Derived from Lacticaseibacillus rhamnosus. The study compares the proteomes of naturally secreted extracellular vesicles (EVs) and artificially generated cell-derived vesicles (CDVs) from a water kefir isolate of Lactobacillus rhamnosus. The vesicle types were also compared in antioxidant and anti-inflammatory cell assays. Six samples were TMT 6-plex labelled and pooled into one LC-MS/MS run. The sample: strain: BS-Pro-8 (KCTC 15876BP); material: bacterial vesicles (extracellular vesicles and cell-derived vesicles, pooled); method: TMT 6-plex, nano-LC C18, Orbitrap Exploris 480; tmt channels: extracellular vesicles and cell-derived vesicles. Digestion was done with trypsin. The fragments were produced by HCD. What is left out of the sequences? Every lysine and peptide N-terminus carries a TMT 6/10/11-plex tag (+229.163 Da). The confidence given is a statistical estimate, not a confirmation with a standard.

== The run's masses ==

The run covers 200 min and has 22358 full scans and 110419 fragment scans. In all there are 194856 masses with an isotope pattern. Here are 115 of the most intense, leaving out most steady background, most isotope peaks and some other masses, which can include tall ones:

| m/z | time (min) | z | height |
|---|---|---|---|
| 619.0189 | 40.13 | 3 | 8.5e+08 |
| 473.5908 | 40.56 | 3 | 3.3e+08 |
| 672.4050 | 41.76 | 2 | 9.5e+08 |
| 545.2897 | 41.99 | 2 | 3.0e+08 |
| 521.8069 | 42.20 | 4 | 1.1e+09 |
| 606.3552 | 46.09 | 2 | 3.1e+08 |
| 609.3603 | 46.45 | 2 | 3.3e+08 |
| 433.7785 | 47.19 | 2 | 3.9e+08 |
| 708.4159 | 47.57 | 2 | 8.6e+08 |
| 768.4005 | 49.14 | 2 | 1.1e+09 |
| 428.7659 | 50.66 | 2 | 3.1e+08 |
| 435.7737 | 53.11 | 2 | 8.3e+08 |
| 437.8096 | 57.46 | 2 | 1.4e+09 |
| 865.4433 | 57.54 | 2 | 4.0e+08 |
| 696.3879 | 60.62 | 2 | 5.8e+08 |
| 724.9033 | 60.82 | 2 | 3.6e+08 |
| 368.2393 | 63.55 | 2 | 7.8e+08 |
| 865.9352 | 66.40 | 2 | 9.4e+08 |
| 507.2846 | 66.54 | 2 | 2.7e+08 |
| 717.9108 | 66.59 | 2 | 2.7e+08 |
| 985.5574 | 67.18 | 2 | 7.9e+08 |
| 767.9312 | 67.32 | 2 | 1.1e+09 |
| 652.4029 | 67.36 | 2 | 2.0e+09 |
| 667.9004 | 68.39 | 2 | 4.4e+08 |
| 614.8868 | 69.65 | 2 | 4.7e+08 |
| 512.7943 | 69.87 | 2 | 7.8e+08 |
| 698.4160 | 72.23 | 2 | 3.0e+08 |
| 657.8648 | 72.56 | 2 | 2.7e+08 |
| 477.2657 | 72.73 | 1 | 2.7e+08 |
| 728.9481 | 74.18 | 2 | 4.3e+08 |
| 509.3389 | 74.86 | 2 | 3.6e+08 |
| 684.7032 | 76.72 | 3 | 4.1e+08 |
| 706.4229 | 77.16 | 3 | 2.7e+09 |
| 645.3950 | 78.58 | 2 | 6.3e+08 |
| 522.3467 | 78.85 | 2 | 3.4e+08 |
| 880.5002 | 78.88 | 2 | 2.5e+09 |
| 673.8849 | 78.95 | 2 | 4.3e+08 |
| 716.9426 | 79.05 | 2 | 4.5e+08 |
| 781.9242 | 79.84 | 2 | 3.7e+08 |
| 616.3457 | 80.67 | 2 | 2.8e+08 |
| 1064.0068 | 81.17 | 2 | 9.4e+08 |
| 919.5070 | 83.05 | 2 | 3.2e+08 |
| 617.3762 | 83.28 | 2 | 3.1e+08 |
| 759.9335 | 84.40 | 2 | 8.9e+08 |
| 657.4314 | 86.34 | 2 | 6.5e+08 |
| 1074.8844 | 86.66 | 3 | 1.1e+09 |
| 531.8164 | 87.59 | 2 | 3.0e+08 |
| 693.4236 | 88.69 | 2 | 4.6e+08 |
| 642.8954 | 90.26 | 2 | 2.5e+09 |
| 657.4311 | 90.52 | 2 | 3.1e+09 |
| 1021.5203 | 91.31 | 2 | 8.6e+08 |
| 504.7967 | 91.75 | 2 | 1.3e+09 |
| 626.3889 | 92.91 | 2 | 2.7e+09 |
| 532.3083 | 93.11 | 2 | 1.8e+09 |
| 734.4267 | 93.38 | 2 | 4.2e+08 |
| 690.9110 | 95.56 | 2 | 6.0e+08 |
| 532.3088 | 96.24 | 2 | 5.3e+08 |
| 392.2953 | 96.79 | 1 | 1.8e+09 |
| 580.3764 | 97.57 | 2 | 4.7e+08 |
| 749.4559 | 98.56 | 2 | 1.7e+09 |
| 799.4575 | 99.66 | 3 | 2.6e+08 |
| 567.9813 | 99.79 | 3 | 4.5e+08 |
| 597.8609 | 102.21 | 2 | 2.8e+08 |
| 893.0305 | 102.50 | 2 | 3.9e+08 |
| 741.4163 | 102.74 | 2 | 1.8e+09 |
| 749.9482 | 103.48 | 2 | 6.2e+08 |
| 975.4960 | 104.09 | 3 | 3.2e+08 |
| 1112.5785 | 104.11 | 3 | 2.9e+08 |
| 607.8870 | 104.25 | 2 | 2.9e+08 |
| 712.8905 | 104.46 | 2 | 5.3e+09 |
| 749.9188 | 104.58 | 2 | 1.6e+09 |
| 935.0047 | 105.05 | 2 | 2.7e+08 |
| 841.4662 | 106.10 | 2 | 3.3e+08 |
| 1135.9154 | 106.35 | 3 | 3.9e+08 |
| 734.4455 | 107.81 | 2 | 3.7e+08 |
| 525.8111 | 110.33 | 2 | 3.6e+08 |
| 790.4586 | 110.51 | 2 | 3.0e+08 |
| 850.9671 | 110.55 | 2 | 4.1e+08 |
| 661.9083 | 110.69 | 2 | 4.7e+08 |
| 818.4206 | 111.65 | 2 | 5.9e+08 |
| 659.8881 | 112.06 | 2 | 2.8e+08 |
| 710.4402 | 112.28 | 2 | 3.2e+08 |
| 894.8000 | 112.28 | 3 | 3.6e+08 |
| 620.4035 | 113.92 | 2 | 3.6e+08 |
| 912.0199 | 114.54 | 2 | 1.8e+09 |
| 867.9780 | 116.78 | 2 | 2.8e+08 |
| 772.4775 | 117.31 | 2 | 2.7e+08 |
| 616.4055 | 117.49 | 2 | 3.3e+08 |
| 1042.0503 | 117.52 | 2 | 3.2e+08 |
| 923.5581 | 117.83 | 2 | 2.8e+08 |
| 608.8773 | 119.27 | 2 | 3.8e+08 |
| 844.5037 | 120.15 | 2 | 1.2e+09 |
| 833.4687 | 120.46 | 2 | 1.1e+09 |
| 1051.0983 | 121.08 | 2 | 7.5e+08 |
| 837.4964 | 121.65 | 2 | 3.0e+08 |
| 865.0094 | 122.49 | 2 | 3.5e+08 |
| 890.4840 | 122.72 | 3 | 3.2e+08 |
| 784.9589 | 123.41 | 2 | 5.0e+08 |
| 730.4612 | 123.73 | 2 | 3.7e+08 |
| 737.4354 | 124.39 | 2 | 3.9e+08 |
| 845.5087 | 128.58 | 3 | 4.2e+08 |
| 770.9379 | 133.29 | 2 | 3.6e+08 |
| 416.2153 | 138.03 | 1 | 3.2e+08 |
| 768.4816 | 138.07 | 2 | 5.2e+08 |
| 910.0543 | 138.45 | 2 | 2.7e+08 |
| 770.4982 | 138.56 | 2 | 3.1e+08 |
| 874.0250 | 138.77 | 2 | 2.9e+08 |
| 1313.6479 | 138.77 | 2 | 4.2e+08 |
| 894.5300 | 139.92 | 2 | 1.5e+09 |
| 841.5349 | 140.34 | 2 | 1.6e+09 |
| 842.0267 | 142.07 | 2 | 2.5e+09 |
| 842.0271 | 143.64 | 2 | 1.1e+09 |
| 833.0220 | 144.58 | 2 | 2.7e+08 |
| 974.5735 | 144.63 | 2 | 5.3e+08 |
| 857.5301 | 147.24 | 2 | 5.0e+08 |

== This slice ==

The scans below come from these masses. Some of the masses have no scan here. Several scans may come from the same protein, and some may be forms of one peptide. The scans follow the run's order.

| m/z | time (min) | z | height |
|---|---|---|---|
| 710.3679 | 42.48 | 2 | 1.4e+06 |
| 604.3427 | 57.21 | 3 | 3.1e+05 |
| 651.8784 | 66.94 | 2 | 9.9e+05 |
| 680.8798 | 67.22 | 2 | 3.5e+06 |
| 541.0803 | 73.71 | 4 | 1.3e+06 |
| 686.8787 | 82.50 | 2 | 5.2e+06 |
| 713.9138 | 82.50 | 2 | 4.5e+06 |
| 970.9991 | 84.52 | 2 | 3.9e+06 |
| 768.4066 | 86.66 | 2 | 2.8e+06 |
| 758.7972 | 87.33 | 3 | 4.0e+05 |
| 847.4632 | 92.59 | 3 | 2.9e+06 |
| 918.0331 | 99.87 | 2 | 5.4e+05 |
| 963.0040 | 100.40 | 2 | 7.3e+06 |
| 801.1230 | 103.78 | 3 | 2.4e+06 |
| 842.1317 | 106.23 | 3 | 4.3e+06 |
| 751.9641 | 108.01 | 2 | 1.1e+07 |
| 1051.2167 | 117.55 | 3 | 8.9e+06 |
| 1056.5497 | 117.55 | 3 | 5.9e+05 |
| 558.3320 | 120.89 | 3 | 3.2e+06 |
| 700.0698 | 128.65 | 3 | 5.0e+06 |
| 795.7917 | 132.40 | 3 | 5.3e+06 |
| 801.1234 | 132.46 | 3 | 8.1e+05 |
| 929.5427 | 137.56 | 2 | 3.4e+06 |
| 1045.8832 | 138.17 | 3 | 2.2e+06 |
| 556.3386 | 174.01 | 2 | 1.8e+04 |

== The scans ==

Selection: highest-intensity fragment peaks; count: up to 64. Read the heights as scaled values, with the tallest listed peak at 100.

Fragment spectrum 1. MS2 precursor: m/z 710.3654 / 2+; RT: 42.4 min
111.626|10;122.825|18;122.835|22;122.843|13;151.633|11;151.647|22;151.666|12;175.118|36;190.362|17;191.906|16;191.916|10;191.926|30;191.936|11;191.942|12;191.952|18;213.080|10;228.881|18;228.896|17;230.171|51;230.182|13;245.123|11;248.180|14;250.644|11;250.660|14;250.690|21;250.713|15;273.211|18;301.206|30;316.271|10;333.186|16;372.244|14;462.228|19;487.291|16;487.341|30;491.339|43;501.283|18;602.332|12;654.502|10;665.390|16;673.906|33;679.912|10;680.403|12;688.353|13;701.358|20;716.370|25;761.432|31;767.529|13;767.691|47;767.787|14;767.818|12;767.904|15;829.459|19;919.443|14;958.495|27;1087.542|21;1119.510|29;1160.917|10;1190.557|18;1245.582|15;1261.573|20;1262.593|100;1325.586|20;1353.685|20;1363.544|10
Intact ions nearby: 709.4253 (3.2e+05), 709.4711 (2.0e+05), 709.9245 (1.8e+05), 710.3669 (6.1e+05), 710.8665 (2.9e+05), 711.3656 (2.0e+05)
Call: AAETNLEEASR (0.99)
Explained peaks: y1 = 175.118 | whole tag = 230.171 | y2-17 = 245.123 | a1 = 273.211 | b1 = 301.206 | y3 = 333.186 | b2 = 372.244 | y4 = 462.228 | b3 = 501.283 | b4 = 602.332 | precursor-18(2+) = 701.358 | b5 = 716.370 | b6 = 829.459 | y8 = 919.443 | b7 = 958.495 | b8 = 1087.542 | y10 = 1119.510

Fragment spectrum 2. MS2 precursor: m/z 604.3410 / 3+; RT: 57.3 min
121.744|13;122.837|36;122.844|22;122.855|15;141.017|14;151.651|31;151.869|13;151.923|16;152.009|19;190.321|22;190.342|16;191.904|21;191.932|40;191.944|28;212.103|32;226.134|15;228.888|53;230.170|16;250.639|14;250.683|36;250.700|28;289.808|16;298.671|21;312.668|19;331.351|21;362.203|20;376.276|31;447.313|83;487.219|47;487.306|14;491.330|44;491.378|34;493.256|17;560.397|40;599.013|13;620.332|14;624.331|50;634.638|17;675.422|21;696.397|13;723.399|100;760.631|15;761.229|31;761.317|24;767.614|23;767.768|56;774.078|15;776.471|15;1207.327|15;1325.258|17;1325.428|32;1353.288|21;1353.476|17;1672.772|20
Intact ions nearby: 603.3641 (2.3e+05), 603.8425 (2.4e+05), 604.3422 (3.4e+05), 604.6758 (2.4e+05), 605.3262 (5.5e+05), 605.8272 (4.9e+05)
Call: HEQVPNTTDLAK (0.99)
Explained peaks: whole tag = 230.170 | b3(2+) = 312.668 | b4(2+) = 362.203 | y1 = 376.276 | y2 = 447.313 | y3 = 560.397 | b3 = 624.331 | y4 = 675.422 | b4 = 723.399 | y5 = 776.471

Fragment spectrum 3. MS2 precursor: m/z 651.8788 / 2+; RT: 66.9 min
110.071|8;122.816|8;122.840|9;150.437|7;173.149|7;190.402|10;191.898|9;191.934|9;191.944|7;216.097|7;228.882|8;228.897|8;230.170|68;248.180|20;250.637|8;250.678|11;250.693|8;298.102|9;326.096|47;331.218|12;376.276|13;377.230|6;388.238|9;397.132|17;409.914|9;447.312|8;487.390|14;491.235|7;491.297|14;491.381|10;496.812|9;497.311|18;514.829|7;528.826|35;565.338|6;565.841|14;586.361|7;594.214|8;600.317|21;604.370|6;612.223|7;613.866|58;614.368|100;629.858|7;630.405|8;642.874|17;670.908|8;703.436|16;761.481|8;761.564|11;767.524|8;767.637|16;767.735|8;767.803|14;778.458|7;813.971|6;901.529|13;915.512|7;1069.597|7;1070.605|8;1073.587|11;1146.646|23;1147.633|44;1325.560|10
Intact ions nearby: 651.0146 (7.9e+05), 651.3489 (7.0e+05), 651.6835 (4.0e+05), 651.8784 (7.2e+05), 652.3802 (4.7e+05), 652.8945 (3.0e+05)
Call: no confident match

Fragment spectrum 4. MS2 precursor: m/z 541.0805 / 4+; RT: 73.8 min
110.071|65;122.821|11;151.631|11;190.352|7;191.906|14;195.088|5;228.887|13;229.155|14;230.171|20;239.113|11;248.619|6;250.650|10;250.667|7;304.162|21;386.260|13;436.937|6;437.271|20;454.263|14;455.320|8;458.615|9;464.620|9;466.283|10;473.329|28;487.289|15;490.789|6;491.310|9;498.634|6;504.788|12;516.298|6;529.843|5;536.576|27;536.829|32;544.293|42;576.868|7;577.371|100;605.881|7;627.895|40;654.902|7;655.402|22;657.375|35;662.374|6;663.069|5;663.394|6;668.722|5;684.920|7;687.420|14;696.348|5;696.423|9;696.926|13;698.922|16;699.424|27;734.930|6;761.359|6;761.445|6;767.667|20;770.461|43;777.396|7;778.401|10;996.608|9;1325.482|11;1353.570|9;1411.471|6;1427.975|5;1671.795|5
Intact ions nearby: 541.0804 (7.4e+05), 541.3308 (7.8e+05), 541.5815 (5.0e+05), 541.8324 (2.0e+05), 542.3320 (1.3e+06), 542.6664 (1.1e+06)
Call: ANEILHTPKPEPK (0.99)
Explained peaks: imm H = 110.071 | whole tag = 230.171 | internal-HT = 239.113 | b6(2+) = 454.263 | y2-18 = 455.320 | y8(3+) = 464.620 | y2 = 473.329 | b7(2+) = 504.788 | a3 = 516.298 | precursor-18(4+) = 536.576 | precursor-18(4+) isotope = 536.829 | b3 = 544.293 | y6(2+) = 577.371 | y7(2+) = 627.895 | b4 = 657.375 | y8-18(2+) = 687.420 | y8(2+) = 696.423 | y8(2+) isotope = 696.926 | y4 = 699.424 | b5 = 770.461

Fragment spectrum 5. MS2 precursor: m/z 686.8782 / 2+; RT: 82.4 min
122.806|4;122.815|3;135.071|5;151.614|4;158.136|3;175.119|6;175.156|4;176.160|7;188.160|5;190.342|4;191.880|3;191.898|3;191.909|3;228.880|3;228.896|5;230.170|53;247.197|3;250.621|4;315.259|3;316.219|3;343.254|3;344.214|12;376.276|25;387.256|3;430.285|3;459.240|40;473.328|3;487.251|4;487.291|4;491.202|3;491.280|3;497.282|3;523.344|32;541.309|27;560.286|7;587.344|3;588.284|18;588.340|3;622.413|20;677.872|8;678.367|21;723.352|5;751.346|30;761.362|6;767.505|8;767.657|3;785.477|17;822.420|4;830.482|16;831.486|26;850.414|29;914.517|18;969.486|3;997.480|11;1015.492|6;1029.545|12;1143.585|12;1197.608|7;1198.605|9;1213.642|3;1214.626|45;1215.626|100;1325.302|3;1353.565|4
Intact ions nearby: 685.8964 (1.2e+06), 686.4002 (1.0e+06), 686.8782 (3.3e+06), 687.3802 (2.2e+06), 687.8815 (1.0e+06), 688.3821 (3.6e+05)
Call: NDEYVFK (0.99)
Explained peaks: whole tag = 230.170 | a1 = 316.219 | b1 = 344.214 | y1 = 376.276 | b2 = 459.240 | y2 = 523.344 | a3 = 560.286 | b3 = 588.284 | y3 = 622.413 | precursor-18(2+) = 677.872 | precursor-17(2+) = 678.367 | a4 = 723.352 | b4 = 751.346 | y4 = 785.477 | a5 = 822.420 | b5 = 850.414 | y5 = 914.517 | a6 = 969.486 | b6 = 997.480 | y6 = 1029.545

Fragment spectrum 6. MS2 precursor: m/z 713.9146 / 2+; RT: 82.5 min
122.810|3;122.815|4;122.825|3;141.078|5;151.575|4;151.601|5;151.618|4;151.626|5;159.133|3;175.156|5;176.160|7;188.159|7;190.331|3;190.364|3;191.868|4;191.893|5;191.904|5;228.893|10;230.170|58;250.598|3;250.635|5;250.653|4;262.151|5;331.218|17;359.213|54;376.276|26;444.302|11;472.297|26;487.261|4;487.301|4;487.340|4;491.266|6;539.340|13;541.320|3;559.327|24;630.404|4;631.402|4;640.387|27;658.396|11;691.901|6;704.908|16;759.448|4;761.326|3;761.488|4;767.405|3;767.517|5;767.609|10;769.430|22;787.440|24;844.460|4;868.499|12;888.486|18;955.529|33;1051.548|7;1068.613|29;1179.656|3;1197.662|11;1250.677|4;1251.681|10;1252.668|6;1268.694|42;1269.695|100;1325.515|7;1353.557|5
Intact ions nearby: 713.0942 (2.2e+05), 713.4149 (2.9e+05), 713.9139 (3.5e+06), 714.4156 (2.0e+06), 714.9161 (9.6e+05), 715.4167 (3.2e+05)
Call: EISVETYK (0.99)
Explained peaks: whole tag = 230.170 | a1 = 331.218 | b1 = 359.213 | y1 = 376.276 | a2 = 444.302 | b2 = 472.297 | y2 = 539.340 | b3-18 = 541.320 | b3 = 559.327 | a4 = 630.404 | y3 = 640.387 | b4 = 658.396 | precursor-18(2+) = 704.908 | a5 = 759.448 | y4 = 769.430 | b5 = 787.440 | y5 = 868.499 | b6 = 888.486 | y6 = 955.529 | b7 = 1051.548 | y7 = 1068.613

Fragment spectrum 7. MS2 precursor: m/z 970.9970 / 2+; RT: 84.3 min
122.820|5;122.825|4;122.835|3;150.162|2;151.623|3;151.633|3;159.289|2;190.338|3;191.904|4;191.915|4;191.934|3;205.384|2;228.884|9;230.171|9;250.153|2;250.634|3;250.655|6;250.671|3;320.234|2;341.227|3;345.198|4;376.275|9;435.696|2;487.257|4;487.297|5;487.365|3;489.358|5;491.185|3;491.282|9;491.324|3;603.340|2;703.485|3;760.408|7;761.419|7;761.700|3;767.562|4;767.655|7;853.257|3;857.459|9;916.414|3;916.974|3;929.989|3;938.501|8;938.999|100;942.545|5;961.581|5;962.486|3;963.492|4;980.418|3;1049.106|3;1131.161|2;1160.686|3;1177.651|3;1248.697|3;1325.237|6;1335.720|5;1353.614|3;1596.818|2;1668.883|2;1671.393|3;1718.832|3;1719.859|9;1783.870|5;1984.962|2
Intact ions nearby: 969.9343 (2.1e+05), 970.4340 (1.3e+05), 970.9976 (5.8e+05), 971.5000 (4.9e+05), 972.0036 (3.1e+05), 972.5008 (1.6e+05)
Call: DGGM[Oxidation]SATDEETLLK (0.90)
Explained peaks: whole tag = 230.171 | b1 = 345.198 | y1 = 376.275 | y2 = 489.358 | y4 = 703.485 | precursor-64(2+) = 938.999 | y6 = 961.581 | precursor-17(2+) = 962.486 | b8 = 980.418 | y8 = 1177.651 | y9 = 1248.697 | y10 = 1335.720 | y13 = 1596.818

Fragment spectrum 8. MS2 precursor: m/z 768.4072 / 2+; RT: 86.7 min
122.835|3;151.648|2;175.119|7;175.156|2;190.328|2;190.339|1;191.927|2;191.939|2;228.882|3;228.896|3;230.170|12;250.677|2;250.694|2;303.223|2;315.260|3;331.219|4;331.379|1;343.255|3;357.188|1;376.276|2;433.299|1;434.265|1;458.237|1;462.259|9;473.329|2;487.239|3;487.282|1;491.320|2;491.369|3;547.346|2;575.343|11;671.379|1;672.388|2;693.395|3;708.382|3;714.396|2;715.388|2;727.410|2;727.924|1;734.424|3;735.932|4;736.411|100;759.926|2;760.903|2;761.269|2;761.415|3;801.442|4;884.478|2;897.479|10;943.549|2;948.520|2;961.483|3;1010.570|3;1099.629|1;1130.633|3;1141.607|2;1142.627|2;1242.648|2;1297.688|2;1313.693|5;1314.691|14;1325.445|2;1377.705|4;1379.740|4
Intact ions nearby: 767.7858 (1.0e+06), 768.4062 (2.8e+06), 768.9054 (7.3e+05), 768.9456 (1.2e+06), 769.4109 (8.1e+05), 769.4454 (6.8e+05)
Call: TMLPEM[Oxidation]ITAQR (0.99)
Explained peaks: y1 = 175.119 | whole tag = 230.170 | a1 = 303.223 | b1 = 331.219 | y3-17 = 357.188 | a2 = 434.265 | y4-17 = 458.237 | b2 = 462.259 | a3 = 547.346 | b3 = 575.343 | b4 = 672.388 | precursor-64(2+) = 736.411 | b5 = 801.442 | b6-64 = 884.478 | y8-64 = 897.479 | y8 = 961.483 | y9-64 = 1010.570 | y10-64 = 1141.607

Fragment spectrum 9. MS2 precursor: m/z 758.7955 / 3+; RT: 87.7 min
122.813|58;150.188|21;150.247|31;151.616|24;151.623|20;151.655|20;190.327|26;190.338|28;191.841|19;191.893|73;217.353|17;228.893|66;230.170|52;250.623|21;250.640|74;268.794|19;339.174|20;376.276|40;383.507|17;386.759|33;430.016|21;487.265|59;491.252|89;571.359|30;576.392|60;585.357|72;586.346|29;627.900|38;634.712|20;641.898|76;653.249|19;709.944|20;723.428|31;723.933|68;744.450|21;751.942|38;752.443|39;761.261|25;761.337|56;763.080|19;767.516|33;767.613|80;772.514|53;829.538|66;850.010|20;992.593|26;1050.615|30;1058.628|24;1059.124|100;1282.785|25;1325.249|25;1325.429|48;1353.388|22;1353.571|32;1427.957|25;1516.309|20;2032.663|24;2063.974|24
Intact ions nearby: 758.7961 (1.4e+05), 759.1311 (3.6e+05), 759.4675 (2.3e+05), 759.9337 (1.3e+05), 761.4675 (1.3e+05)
Call: QGKPATQLYGPVTVK (0.99)
Explained peaks: whole tag = 230.170 | y1 = 376.276 | b3(2+) = 386.759 | y3 = 576.392 | b7(2+) = 585.357 | b8(2+) = 641.898 | b9(2+) = 723.428 | b10(2+) = 751.942 | b10(2+) isotope = 752.443 | b3 = 772.514 | y6 = 829.538 | b12(2+) = 850.010 | y7 = 992.593 | b8 = 1282.785

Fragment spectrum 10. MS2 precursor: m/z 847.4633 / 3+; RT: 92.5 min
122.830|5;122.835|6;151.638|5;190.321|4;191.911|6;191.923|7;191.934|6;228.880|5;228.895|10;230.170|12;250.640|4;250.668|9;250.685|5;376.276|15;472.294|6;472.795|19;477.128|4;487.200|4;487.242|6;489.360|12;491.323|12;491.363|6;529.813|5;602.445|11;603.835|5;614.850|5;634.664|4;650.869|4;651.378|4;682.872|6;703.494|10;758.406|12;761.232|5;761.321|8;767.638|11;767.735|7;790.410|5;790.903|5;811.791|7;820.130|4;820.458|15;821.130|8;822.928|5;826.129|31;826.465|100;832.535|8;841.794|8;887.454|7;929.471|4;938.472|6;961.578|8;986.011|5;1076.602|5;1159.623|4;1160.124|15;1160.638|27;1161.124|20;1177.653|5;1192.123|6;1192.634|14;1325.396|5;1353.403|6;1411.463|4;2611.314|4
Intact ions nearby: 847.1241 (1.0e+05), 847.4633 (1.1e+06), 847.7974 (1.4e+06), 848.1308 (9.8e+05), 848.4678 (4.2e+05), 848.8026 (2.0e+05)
Against scan 7, this peptide measures about 599.39 Da heavier. Recurring here: that scan's y1, y2, y4, y6 and y8.
Call: ELKDGGM[Oxidation]SATDEETLLK (0.99)
Explained peaks: whole tag = 230.170 | y1 = 376.276 | b2 = 472.294 | b4(2+) = 472.795 | y2 = 489.360 | b6(2+) = 529.813 | y3 = 602.445 | y4 = 703.494 | b11(2+) = 790.410 | precursor-64(3+) = 826.129 | y5 = 832.535 | precursor-17(3+) = 841.794 | y6 = 961.578 | y7 = 1076.602 | y8 = 1177.653

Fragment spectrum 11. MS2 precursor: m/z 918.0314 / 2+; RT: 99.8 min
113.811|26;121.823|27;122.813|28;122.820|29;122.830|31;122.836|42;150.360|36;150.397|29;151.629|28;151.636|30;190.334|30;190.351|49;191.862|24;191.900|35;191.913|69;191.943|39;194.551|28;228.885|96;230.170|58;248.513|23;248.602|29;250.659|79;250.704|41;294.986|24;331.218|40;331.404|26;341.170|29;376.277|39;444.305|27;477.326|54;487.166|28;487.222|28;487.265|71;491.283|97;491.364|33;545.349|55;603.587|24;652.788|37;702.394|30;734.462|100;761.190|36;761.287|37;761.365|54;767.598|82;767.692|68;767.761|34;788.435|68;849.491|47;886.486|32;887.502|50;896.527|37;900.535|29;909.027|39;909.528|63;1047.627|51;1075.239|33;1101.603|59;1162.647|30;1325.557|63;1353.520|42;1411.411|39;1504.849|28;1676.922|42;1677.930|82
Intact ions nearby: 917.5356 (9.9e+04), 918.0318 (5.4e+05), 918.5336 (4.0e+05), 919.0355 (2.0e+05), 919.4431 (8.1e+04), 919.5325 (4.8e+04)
Call: TLTGADVVDGTVTK (0.99)
Explained peaks: whole tag = 230.170 | b1 = 331.218 | y1 = 376.277 | b2 = 444.305 | y2 = 477.326 | b3 = 545.349 | y5 = 734.462 | b6 = 788.435 | y6 = 849.491 | b7 = 887.502 | precursor-18(2+) = 909.027 | precursor-17(2+) = 909.528 | y8 = 1047.627 | b9 = 1101.603 | y9 = 1162.647 | y13 = 1504.849

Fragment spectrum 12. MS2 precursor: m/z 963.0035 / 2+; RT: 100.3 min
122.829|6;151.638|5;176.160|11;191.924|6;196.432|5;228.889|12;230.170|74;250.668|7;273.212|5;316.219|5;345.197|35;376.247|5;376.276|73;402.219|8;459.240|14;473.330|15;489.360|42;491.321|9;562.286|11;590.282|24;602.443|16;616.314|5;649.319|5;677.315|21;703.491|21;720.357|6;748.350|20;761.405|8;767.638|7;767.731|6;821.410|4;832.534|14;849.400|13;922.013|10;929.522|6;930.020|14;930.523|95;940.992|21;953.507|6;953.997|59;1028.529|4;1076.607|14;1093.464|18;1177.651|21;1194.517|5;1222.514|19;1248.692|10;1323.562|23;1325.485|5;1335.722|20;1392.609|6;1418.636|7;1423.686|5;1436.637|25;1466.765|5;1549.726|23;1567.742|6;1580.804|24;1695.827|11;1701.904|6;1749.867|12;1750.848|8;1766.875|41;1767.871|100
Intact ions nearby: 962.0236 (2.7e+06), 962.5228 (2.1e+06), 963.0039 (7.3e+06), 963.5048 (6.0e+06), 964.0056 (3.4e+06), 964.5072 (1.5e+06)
Against scan 7, this peptide measures about 15.99 Da lighter. Shared peaks include that scan's b1, y1, y2, y4, y8, y9 and y10. Shifted by that mass: scan 7's y13 to 1580.804.
Call: DGGMSATDEETLLK (0.99)
Explained peaks: whole tag = 230.170 | b1 = 345.197 | y1 = 376.276 | b2 = 402.219 | b3 = 459.240 | y2 = 489.360 | a4 = 562.286 | b4 = 590.282 | y3 = 602.443 | a5 = 649.319 | b5 = 677.315 | y4 = 703.491 | a6 = 720.357 | b6 = 748.350 | y5 = 832.534 | b7 = 849.400 | precursor-18(2+) = 953.997 | y7 = 1076.607 | b9 = 1093.464 | y8 = 1177.651 | a10 = 1194.517 | b10 = 1222.514 | y9 = 1248.692 | b11 = 1323.562 | y10 = 1335.722 | b12-18 = 1418.636 | b12 = 1436.637 | y11 = 1466.765 | b13 = 1549.726 | y13 = 1580.804

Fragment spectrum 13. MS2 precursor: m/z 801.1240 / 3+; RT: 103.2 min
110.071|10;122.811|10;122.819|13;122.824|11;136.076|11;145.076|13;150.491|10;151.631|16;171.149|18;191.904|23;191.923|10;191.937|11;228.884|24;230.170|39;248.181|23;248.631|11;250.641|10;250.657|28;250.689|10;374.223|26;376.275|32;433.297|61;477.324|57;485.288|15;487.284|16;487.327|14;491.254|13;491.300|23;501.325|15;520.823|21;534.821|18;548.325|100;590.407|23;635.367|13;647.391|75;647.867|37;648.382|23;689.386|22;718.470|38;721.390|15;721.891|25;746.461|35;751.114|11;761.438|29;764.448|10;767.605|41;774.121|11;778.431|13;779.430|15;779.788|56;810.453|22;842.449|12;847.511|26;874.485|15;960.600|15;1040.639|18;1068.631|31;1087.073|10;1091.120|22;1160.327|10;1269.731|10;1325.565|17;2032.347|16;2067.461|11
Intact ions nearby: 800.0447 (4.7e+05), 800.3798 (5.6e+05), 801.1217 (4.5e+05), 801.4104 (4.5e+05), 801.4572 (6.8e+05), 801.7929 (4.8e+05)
Call: QVRPASTVPEM[Oxidation]IEQLTK (0.99)
Explained peaks: whole tag = 230.170 | y1 = 376.275 | y2 = 477.324 | b7(2+) = 485.288 | b8(2+) = 534.821 | y3 = 590.407 | b10(2+) = 647.867 | y4 = 718.470 | b11(2+) = 721.390 | b11(2+) isotope = 721.891 | precursor-64(3+) = 779.788 | b13(2+) = 842.449 | y5 = 847.511 | y6 = 960.600 | a8 = 1040.639 | b8 = 1068.631 | y9-64 = 1269.731

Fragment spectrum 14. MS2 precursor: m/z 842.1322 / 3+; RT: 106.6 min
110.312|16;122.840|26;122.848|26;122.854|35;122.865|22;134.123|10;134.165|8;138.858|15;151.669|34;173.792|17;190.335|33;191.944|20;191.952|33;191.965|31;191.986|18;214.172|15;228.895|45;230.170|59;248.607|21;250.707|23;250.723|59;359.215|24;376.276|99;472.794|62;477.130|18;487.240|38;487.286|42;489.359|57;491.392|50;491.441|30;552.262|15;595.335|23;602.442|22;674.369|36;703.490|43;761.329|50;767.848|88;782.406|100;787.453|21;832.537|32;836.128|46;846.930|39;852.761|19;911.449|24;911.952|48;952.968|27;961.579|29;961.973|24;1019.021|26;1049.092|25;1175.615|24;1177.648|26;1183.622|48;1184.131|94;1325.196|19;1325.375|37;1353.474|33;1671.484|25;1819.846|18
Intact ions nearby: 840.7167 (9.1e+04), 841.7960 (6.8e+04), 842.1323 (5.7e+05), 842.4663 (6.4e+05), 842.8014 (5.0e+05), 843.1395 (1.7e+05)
Compared with scan 10, this peptide measures about 15.99 Da lighter. Shared peaks include scan 10's b4(2+), y1, y2, y3, y4, y5, y6 and y8. Moved by the same mass, divided by the ion's charge: scan 10's b11(2+) to 782.406.
Call: ELKDGGMSATDEETLLK (0.99)
Explained peaks: whole tag = 230.170 | b1 = 359.215 | y1 = 376.276 | b4(2+) = 472.794 | y2 = 489.359 | b7(2+) = 595.335 | y3 = 602.442 | b9(2+) = 674.369 | y4 = 703.490 | b11(2+) = 782.406 | y5 = 832.537 | precursor-18(3+) = 836.128 | b12(2+) = 846.930 | b13(2+) = 911.449 | b13(2+) isotope = 911.952 | b14-18(2+) = 952.968 | y6 = 961.579 | b14(2+) = 961.973 | y8 = 1177.648

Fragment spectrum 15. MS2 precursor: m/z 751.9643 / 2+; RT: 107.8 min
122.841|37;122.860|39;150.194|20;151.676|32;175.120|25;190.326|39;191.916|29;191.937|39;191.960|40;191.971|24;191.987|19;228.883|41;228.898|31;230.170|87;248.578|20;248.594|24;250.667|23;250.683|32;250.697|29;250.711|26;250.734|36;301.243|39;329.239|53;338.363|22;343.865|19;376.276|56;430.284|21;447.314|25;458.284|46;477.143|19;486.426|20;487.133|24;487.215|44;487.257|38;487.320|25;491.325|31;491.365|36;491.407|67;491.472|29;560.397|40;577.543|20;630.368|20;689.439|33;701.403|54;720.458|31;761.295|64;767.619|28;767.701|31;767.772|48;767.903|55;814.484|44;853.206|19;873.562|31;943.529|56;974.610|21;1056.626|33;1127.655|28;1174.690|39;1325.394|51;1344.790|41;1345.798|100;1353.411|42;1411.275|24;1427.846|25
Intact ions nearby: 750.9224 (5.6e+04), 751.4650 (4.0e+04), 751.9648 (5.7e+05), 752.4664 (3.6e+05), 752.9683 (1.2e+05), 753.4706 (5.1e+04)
Call: VEATAIELAK (0.99)
Explained peaks: whole tag = 230.170 | a1 = 301.243 | b1 = 329.239 | y1 = 376.276 | a2 = 430.284 | y2 = 447.314 | b2 = 458.284 | y3 = 560.397 | b4 = 630.368 | y4 = 689.439 | b5 = 701.403 | b6 = 814.484 | y6 = 873.562 | b7 = 943.529 | y7 = 974.610 | b8 = 1056.626 | b9 = 1127.655 | y9 = 1174.690

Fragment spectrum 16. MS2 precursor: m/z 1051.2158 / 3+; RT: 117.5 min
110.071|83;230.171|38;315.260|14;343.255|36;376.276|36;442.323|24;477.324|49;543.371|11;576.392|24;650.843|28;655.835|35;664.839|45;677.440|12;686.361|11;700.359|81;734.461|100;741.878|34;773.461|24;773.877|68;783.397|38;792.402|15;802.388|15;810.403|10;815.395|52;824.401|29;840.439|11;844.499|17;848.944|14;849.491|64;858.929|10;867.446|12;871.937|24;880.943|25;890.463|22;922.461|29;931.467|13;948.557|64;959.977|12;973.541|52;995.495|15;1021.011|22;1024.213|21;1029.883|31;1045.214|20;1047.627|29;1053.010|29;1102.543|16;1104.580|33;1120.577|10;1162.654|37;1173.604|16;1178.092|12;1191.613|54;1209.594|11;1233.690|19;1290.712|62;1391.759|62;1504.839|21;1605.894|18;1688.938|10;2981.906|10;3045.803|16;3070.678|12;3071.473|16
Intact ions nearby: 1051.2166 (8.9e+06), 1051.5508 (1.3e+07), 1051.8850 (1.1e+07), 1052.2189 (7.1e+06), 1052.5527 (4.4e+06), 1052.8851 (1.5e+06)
Compared with scan 11, this peptide measures about 1316.58 Da heavier. Shared peaks include that scan's y1, y2, y5, y6, y8, y9 and y13.
Call: IVTTEAEMSHAM[Oxidation]TLTGADVVDGTVTK (0.99)
Explained peaks: imm H = 110.071 | whole tag = 230.171 | a1 = 315.260 | b1 = 343.255 | y1 = 376.276 | b2 = 442.323 | y2 = 477.324 | b3 = 543.371 | y3 = 576.392 | b10-18(2+) = 655.835 | b10(2+) = 664.839 | y4 = 677.440 | b11(2+) = 700.359 | y5 = 734.461 | b5 = 773.461 | b12(2+) = 773.877 | b13-18(2+) = 815.395 | b13(2+) = 824.401 | b6 = 844.499 | y6 = 849.491 | b14-18(2+) = 871.937 | b14(2+) = 880.943 | b15-18(2+) = 922.461 | b15(2+) = 931.467 | y7 = 948.557 | b16(2+) = 959.977 | b7 = 973.541 | b17(2+) = 995.495 | precursor-64(3+) = 1029.883 | precursor-18(3+) = 1045.214 | y8 = 1047.627 | b18(2+) = 1053.010 | b19(2+) = 1102.543 | b8 = 1104.580 | y9 = 1162.654 | b9-18 = 1173.604 | b9 = 1191.613 | b21(2+) = 1209.594 | y10 = 1233.690 | y11 = 1290.712 | y12 = 1391.759 | y13 = 1504.839 | y14 = 1605.894 | y15-64 = 1688.938

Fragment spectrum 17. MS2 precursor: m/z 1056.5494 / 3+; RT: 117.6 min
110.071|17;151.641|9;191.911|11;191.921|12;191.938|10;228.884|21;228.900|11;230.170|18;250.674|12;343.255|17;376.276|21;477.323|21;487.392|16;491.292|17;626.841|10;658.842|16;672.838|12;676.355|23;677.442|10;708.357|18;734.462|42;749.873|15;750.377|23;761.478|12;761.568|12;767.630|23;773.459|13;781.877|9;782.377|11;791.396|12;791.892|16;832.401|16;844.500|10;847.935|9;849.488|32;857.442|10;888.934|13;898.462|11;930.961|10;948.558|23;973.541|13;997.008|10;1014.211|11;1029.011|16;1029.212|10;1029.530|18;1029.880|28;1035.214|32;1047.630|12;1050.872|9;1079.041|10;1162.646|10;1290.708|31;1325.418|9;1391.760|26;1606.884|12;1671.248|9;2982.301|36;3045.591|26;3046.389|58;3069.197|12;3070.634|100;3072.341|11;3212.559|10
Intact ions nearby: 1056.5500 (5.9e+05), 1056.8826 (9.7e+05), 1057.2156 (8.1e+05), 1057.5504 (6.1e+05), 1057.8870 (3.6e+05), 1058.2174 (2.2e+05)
Against scan 16, the neutral mass is about 16.00 Da heavier. Shared peaks include scan 16's y4, y5, y6, y7, y8, y9, y11 and y12. Shifted by that mass, divided by the ion's charge: that scan's b10(2+) to 672.838, b11(2+) to 708.357, b12(2+) to 781.877, b13(2+) to 832.401, b14(2+) to 888.934.
Call: IVTTEAEM[Oxidation]SHAM[Oxidation]TLTGADVVDGTVTK (0.99)
Explained peaks: imm H = 110.071 | whole tag = 230.170 | b1 = 343.255 | y1 = 376.276 | y2 = 477.323 | b10(2+) = 672.838 | y4 = 677.442 | b11(2+) = 708.357 | y5 = 734.462 | b5 = 773.459 | b12(2+) = 781.877 | b12(2+) isotope = 782.377 | b13(2+) = 832.401 | b6 = 844.500 | y6 = 849.488 | b14(2+) = 888.934 | y7 = 948.558 | b7 = 973.541 | precursor-64(3+) = 1035.214 | y8 = 1047.630 | precursor-17(3+) = 1050.872 | y9 = 1162.646 | y11 = 1290.708 | y12 = 1391.760

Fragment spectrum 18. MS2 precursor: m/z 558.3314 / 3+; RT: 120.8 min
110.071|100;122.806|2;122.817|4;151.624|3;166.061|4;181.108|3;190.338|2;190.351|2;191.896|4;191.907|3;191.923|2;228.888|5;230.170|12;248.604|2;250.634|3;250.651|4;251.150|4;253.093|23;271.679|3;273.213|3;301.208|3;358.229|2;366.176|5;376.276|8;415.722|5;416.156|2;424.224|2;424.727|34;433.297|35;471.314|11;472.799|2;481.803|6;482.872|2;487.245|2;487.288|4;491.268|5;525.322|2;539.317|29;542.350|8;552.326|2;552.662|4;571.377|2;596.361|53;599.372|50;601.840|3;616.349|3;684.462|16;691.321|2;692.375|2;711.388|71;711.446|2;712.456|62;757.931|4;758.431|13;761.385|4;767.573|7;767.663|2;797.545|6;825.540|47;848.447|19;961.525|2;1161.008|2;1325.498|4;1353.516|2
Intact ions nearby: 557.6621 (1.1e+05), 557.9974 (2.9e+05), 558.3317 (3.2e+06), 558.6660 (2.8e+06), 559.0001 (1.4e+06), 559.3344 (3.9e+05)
Call: AGLAGLLHDYGK (0.99)
Explained peaks: imm H = 110.071 | whole tag = 230.170 | internal-LH = 251.150 | internal-HD = 253.093 | a1 = 273.213 | b1 = 301.208 | b2 = 358.229 | internal-LHD = 366.176 | y1 = 376.276 | y5-18(2+) = 415.722 | internal-HDY = 416.156 | y5(2+) = 424.727 | y2 = 433.297 | b3 = 471.314 | b8-18(2+) = 472.799 | b8(2+) = 481.803 | b9(2+) = 539.317 | b4 = 542.350 | precursor-18(3+) = 552.326 | precursor-18(3+) isotope = 552.662 | a5 = 571.377 | y3 = 596.361 | b5 = 599.372 | y9(2+) = 601.840 | a6 = 684.462 | y4 = 711.388 | b6 = 712.456 | a7 = 797.545 | b7 = 825.540 | y5 = 848.447 | y6 = 961.525

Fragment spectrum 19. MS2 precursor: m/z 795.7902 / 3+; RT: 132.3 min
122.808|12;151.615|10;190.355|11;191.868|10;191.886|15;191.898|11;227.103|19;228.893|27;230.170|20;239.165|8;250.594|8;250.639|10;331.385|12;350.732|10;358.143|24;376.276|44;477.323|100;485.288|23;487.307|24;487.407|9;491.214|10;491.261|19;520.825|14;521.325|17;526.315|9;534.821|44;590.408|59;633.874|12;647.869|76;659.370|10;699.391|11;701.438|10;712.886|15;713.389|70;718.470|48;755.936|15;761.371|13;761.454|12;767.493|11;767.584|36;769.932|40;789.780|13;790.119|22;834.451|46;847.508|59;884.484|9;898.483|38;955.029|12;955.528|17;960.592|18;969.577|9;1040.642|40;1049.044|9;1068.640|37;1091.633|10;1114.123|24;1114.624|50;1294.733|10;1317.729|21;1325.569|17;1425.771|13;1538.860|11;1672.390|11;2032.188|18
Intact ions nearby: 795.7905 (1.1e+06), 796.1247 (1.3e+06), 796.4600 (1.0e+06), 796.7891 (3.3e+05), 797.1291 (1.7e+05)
Against scan 13, this peptide measures about 16.00 Da lighter. The peaks in common include scan 13's b8(2+), b10(2+), y1, y2, y3, y4, y5 and y6. Shifted by that mass, divided by the ion's charge: scan 13's b11(2+) to 713.389, b13(2+) to 834.451.
Call: QVRPASTVPEMIEQLTK (0.98)
Explained peaks: internal-PE = 227.103 | whole tag = 230.170 | y2(2+) = 239.165 | y4-18(2+) = 350.732 | internal-PEM = 358.143 | y1 = 376.276 | y2 = 477.323 | b7(2+) = 485.288 | b8(2+) = 534.821 | y3 = 590.408 | b10(2+) = 647.869 | y9(2+) = 659.370 | y4-17 = 701.438 | b11(2+) = 713.389 | y4 = 718.470 | b12(2+) = 769.932 | precursor-18(3+) = 789.780 | precursor-17(3+) = 790.119 | b13(2+) = 834.451 | y5 = 847.508 | b14(2+) = 898.483 | b15(2+) = 955.029 | b15(2+) isotope = 955.528 | y6 = 960.592 | b7 = 969.577 | a8 = 1040.642 | b8 = 1068.640 | y7 = 1091.633 | b10 = 1294.733 | y9 = 1317.729 | b11 = 1425.771 | b12 = 1538.860

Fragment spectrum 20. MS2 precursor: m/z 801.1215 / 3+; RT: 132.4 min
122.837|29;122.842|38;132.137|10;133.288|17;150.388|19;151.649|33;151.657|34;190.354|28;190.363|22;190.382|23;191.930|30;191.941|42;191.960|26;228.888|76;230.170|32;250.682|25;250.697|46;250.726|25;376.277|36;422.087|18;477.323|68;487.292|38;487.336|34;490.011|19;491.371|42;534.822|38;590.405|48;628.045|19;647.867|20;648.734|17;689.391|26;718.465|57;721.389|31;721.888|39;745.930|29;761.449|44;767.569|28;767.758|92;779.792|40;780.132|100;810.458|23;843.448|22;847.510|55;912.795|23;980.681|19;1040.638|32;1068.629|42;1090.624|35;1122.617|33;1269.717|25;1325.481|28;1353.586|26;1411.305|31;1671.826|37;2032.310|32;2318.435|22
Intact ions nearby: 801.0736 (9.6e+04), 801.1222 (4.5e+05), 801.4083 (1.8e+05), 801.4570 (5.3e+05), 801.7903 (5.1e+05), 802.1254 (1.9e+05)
The same precursor as scan 13, but 29 min later. The peaks in common include that scan's b8(2+), b10(2+), b11(2+), y1, y2, y3, y4 and y5.
Call: QVRPASTVPEM[Oxidation]IEQLTK (0.99)
Explained peaks: whole tag = 230.170 | y1 = 376.277 | y2 = 477.323 | b8(2+) = 534.822 | y3 = 590.405 | b10(2+) = 647.867 | y4 = 718.465 | b11(2+) = 721.389 | b11(2+) isotope = 721.888 | precursor-64(3+) = 779.792 | precursor-64(3+) isotope = 780.132 | y5 = 847.510 | a8 = 1040.638 | b8 = 1068.629 | y9-64 = 1269.717

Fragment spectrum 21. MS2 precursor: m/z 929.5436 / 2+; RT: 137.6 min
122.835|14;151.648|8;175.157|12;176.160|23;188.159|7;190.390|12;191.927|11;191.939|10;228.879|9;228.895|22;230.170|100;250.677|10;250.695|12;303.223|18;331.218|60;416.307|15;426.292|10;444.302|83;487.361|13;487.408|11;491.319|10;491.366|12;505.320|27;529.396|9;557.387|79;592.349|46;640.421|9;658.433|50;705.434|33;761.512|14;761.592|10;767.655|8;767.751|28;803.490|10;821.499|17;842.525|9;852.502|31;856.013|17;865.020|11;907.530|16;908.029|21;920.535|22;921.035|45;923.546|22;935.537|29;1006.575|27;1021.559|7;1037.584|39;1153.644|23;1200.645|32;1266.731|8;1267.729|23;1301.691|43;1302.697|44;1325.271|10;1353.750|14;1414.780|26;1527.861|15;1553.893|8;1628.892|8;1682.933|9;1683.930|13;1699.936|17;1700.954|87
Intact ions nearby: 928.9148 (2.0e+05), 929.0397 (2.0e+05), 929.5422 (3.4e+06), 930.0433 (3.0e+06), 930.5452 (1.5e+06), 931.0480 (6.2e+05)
Call: TLLTYNAFLSKE (0.99)
Explained peaks: whole tag = 230.170 | a1 = 303.223 | b1 = 331.218 | a2 = 416.307 | b2-18 = 426.292 | b2 = 444.302 | y2 = 505.320 | a3 = 529.396 | b3 = 557.387 | y3 = 592.349 | b4-18 = 640.421 | b4 = 658.433 | y4 = 705.434 | b5-18 = 803.490 | b5 = 821.499 | y5 = 852.502 | b11(2+) = 856.013 | precursor-18(2+) = 920.535 | precursor-17(2+) = 921.035 | y6 = 923.546 | b6 = 935.537 | b7 = 1006.575 | y7 = 1037.584 | b8 = 1153.644 | y8 = 1200.645 | b9 = 1266.731 | y9 = 1301.691 | y9 isotope = 1302.697 | b10 = 1353.750 | y10 = 1414.780 | y11 = 1527.861

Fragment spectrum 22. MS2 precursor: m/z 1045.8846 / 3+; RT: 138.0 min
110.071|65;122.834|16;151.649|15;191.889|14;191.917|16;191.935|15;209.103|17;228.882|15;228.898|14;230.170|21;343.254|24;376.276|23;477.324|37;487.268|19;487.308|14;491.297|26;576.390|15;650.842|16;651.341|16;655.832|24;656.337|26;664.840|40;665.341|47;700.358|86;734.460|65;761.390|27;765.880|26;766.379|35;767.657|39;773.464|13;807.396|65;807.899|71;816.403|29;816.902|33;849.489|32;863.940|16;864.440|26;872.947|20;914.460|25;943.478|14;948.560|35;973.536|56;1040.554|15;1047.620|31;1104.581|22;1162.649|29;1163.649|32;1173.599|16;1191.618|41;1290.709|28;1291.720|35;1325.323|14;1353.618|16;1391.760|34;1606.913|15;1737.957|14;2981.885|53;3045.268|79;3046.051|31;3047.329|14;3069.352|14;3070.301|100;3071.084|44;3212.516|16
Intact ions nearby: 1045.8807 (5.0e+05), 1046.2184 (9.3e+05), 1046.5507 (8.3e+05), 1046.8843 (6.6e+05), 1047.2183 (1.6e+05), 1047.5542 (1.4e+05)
Against scan 16, this peptide measures about 15.99 Da lighter. Shared peaks include scan 16's y3, y5, y6, y7, y8, y9, y11 and y12. Moved by the same mass, divided by the ion's charge: scan 16's b12(2+) to 765.880, b13(2+) to 816.403, b14(2+) to 872.947.
Call: IVTTEAEMSHAMTLTGADVVDGTVTK (0.99)
Explained peaks: imm H = 110.071 | internal-HA = 209.103 | whole tag = 230.170 | b1 = 343.254 | y1 = 376.276 | y2 = 477.324 | y3 = 576.390 | b10-18(2+) = 655.832 | b10-18(2+) isotope = 656.337 | b10(2+) = 664.840 | b10(2+) isotope = 665.341 | b11(2+) = 700.358 | y5 = 734.460 | b12(2+) = 765.880 | b12(2+) isotope = 766.379 | b5 = 773.464 | b13-18(2+) = 807.396 | b13-18(2+) isotope = 807.899 | b13(2+) = 816.403 | b13(2+) isotope = 816.902 | y6 = 849.489 | b14-18(2+) = 863.940 | b14-18(2+) isotope = 864.440 | b14(2+) = 872.947 | b15-18(2+) = 914.460 | y7 = 948.560 | b7 = 973.536 | y8 = 1047.620 | b8 = 1104.581 | y9 = 1162.649 | y9 isotope = 1163.649 | b9-18 = 1173.599 | b9 = 1191.618 | y11 = 1290.709 | y11 isotope = 1291.720 | y12 = 1391.760

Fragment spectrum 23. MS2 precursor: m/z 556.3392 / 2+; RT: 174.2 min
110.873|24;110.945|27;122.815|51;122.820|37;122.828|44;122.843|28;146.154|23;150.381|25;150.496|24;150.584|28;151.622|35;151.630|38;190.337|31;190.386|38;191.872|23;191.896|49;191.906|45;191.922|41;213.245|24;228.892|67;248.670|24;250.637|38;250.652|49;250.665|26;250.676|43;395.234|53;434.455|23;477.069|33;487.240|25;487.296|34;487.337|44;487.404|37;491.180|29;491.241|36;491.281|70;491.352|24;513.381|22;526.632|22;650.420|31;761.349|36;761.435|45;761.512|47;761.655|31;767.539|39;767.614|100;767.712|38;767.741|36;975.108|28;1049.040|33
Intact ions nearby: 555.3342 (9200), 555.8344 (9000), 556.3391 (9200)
Call: not identified

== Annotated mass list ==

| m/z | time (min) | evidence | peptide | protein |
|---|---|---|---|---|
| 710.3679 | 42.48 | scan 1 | AAETNLEEASR | yqeK |
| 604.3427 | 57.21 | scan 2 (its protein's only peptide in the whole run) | HEQVPNTTDLAK | DNA-3-methyladenine glycosylase I (A0AAP8IZT2) (rests on one peptide) |
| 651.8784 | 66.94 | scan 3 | unknown | - |
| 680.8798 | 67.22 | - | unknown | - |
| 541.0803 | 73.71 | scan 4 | ANEILHTPKPEPK | DUF1129 domain-containing protein (A0AAP8LW73) |
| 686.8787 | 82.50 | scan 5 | NDEYVFK | DUF1129 domain-containing protein (A0AAP8LW73) |
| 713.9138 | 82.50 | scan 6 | EISVETYK | yqeK |
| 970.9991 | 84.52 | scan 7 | DGGM[Oxidation]SATDEETLLK | DUF1129 domain-containing protein (A0AAP8LW73) |
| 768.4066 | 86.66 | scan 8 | TMLPEM[Oxidation]ITAQR | DUF1129 domain-containing protein (A0AAP8LW73) |
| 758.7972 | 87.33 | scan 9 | QGKPATQLYGPVTVK | DUF1129 domain-containing protein (A0AAP8LW73) |
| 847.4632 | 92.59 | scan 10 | ELKDGGM[Oxidation]SATDEETLLK | DUF1129 domain-containing protein (A0AAP8LW73) |
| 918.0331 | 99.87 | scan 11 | TLTGADVVDGTVTK | Aminopeptidase (A0A508Z1W6) |
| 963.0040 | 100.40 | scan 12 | DGGMSATDEETLLK | DUF1129 domain-containing protein (A0AAP8LW73) |
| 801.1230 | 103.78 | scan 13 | QVRPASTVPEM[Oxidation]IEQLTK | DUF1129 domain-containing protein (A0AAP8LW73) |
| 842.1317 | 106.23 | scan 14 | ELKDGGMSATDEETLLK | DUF1129 domain-containing protein (A0AAP8LW73) |
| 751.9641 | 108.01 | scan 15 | VEATAIELAK | yqeK |
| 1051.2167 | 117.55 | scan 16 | IVTTEAEMSHAM[Oxidation]TLTGADVVDGTVTK | Aminopeptidase (A0A508Z1W6) |
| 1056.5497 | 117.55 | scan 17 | IVTTEAEM[Oxidation]SHAM[Oxidation]TLTGADVVDGTVTK | Aminopeptidase (A0A508Z1W6) |
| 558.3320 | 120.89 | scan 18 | AGLAGLLHDYGK | yqeK |
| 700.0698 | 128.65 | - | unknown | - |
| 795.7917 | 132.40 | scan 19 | QVRPASTVPEMIEQLTK | DUF1129 domain-containing protein (A0AAP8LW73) |
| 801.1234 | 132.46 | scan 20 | QVRPASTVPEM[Oxidation]IEQLTK | DUF1129 domain-containing protein (A0AAP8LW73) |
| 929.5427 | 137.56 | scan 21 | TLLTYNAFLSKE | yqeK |
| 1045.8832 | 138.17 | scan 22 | IVTTEAEMSHAMTLTGADVVDGTVTK | Aminopeptidase (A0A508Z1W6) |
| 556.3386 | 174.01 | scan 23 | unknown | - |

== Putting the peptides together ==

- Scans 1, 6, 15, 18 and 21: 5 peptides of bis(5'-nucleosyl)-tetraphosphatase (symmetrical) (yqeK, A0A7Y7UIG8). These scans cover residues 38-47, 56-75, 157-167 and 188-199 of its 199 residues.
- Scans 4, 5, 7, 8, 9, 10, 12, 13, 14, 19 and 20: 7 peptides of DUF1129 domain-containing protein (CYJ91_05270, A0AAP8LW73). These scans cover residues 45-61, 63-69 and 73-128 of its 262 residues.
- Scans 11, 16, 17 and 22: 2 peptides of Aminopeptidase (E6L36_03070, A0A508Z1W6). These scans cover residues 354-379 of its 439 residues.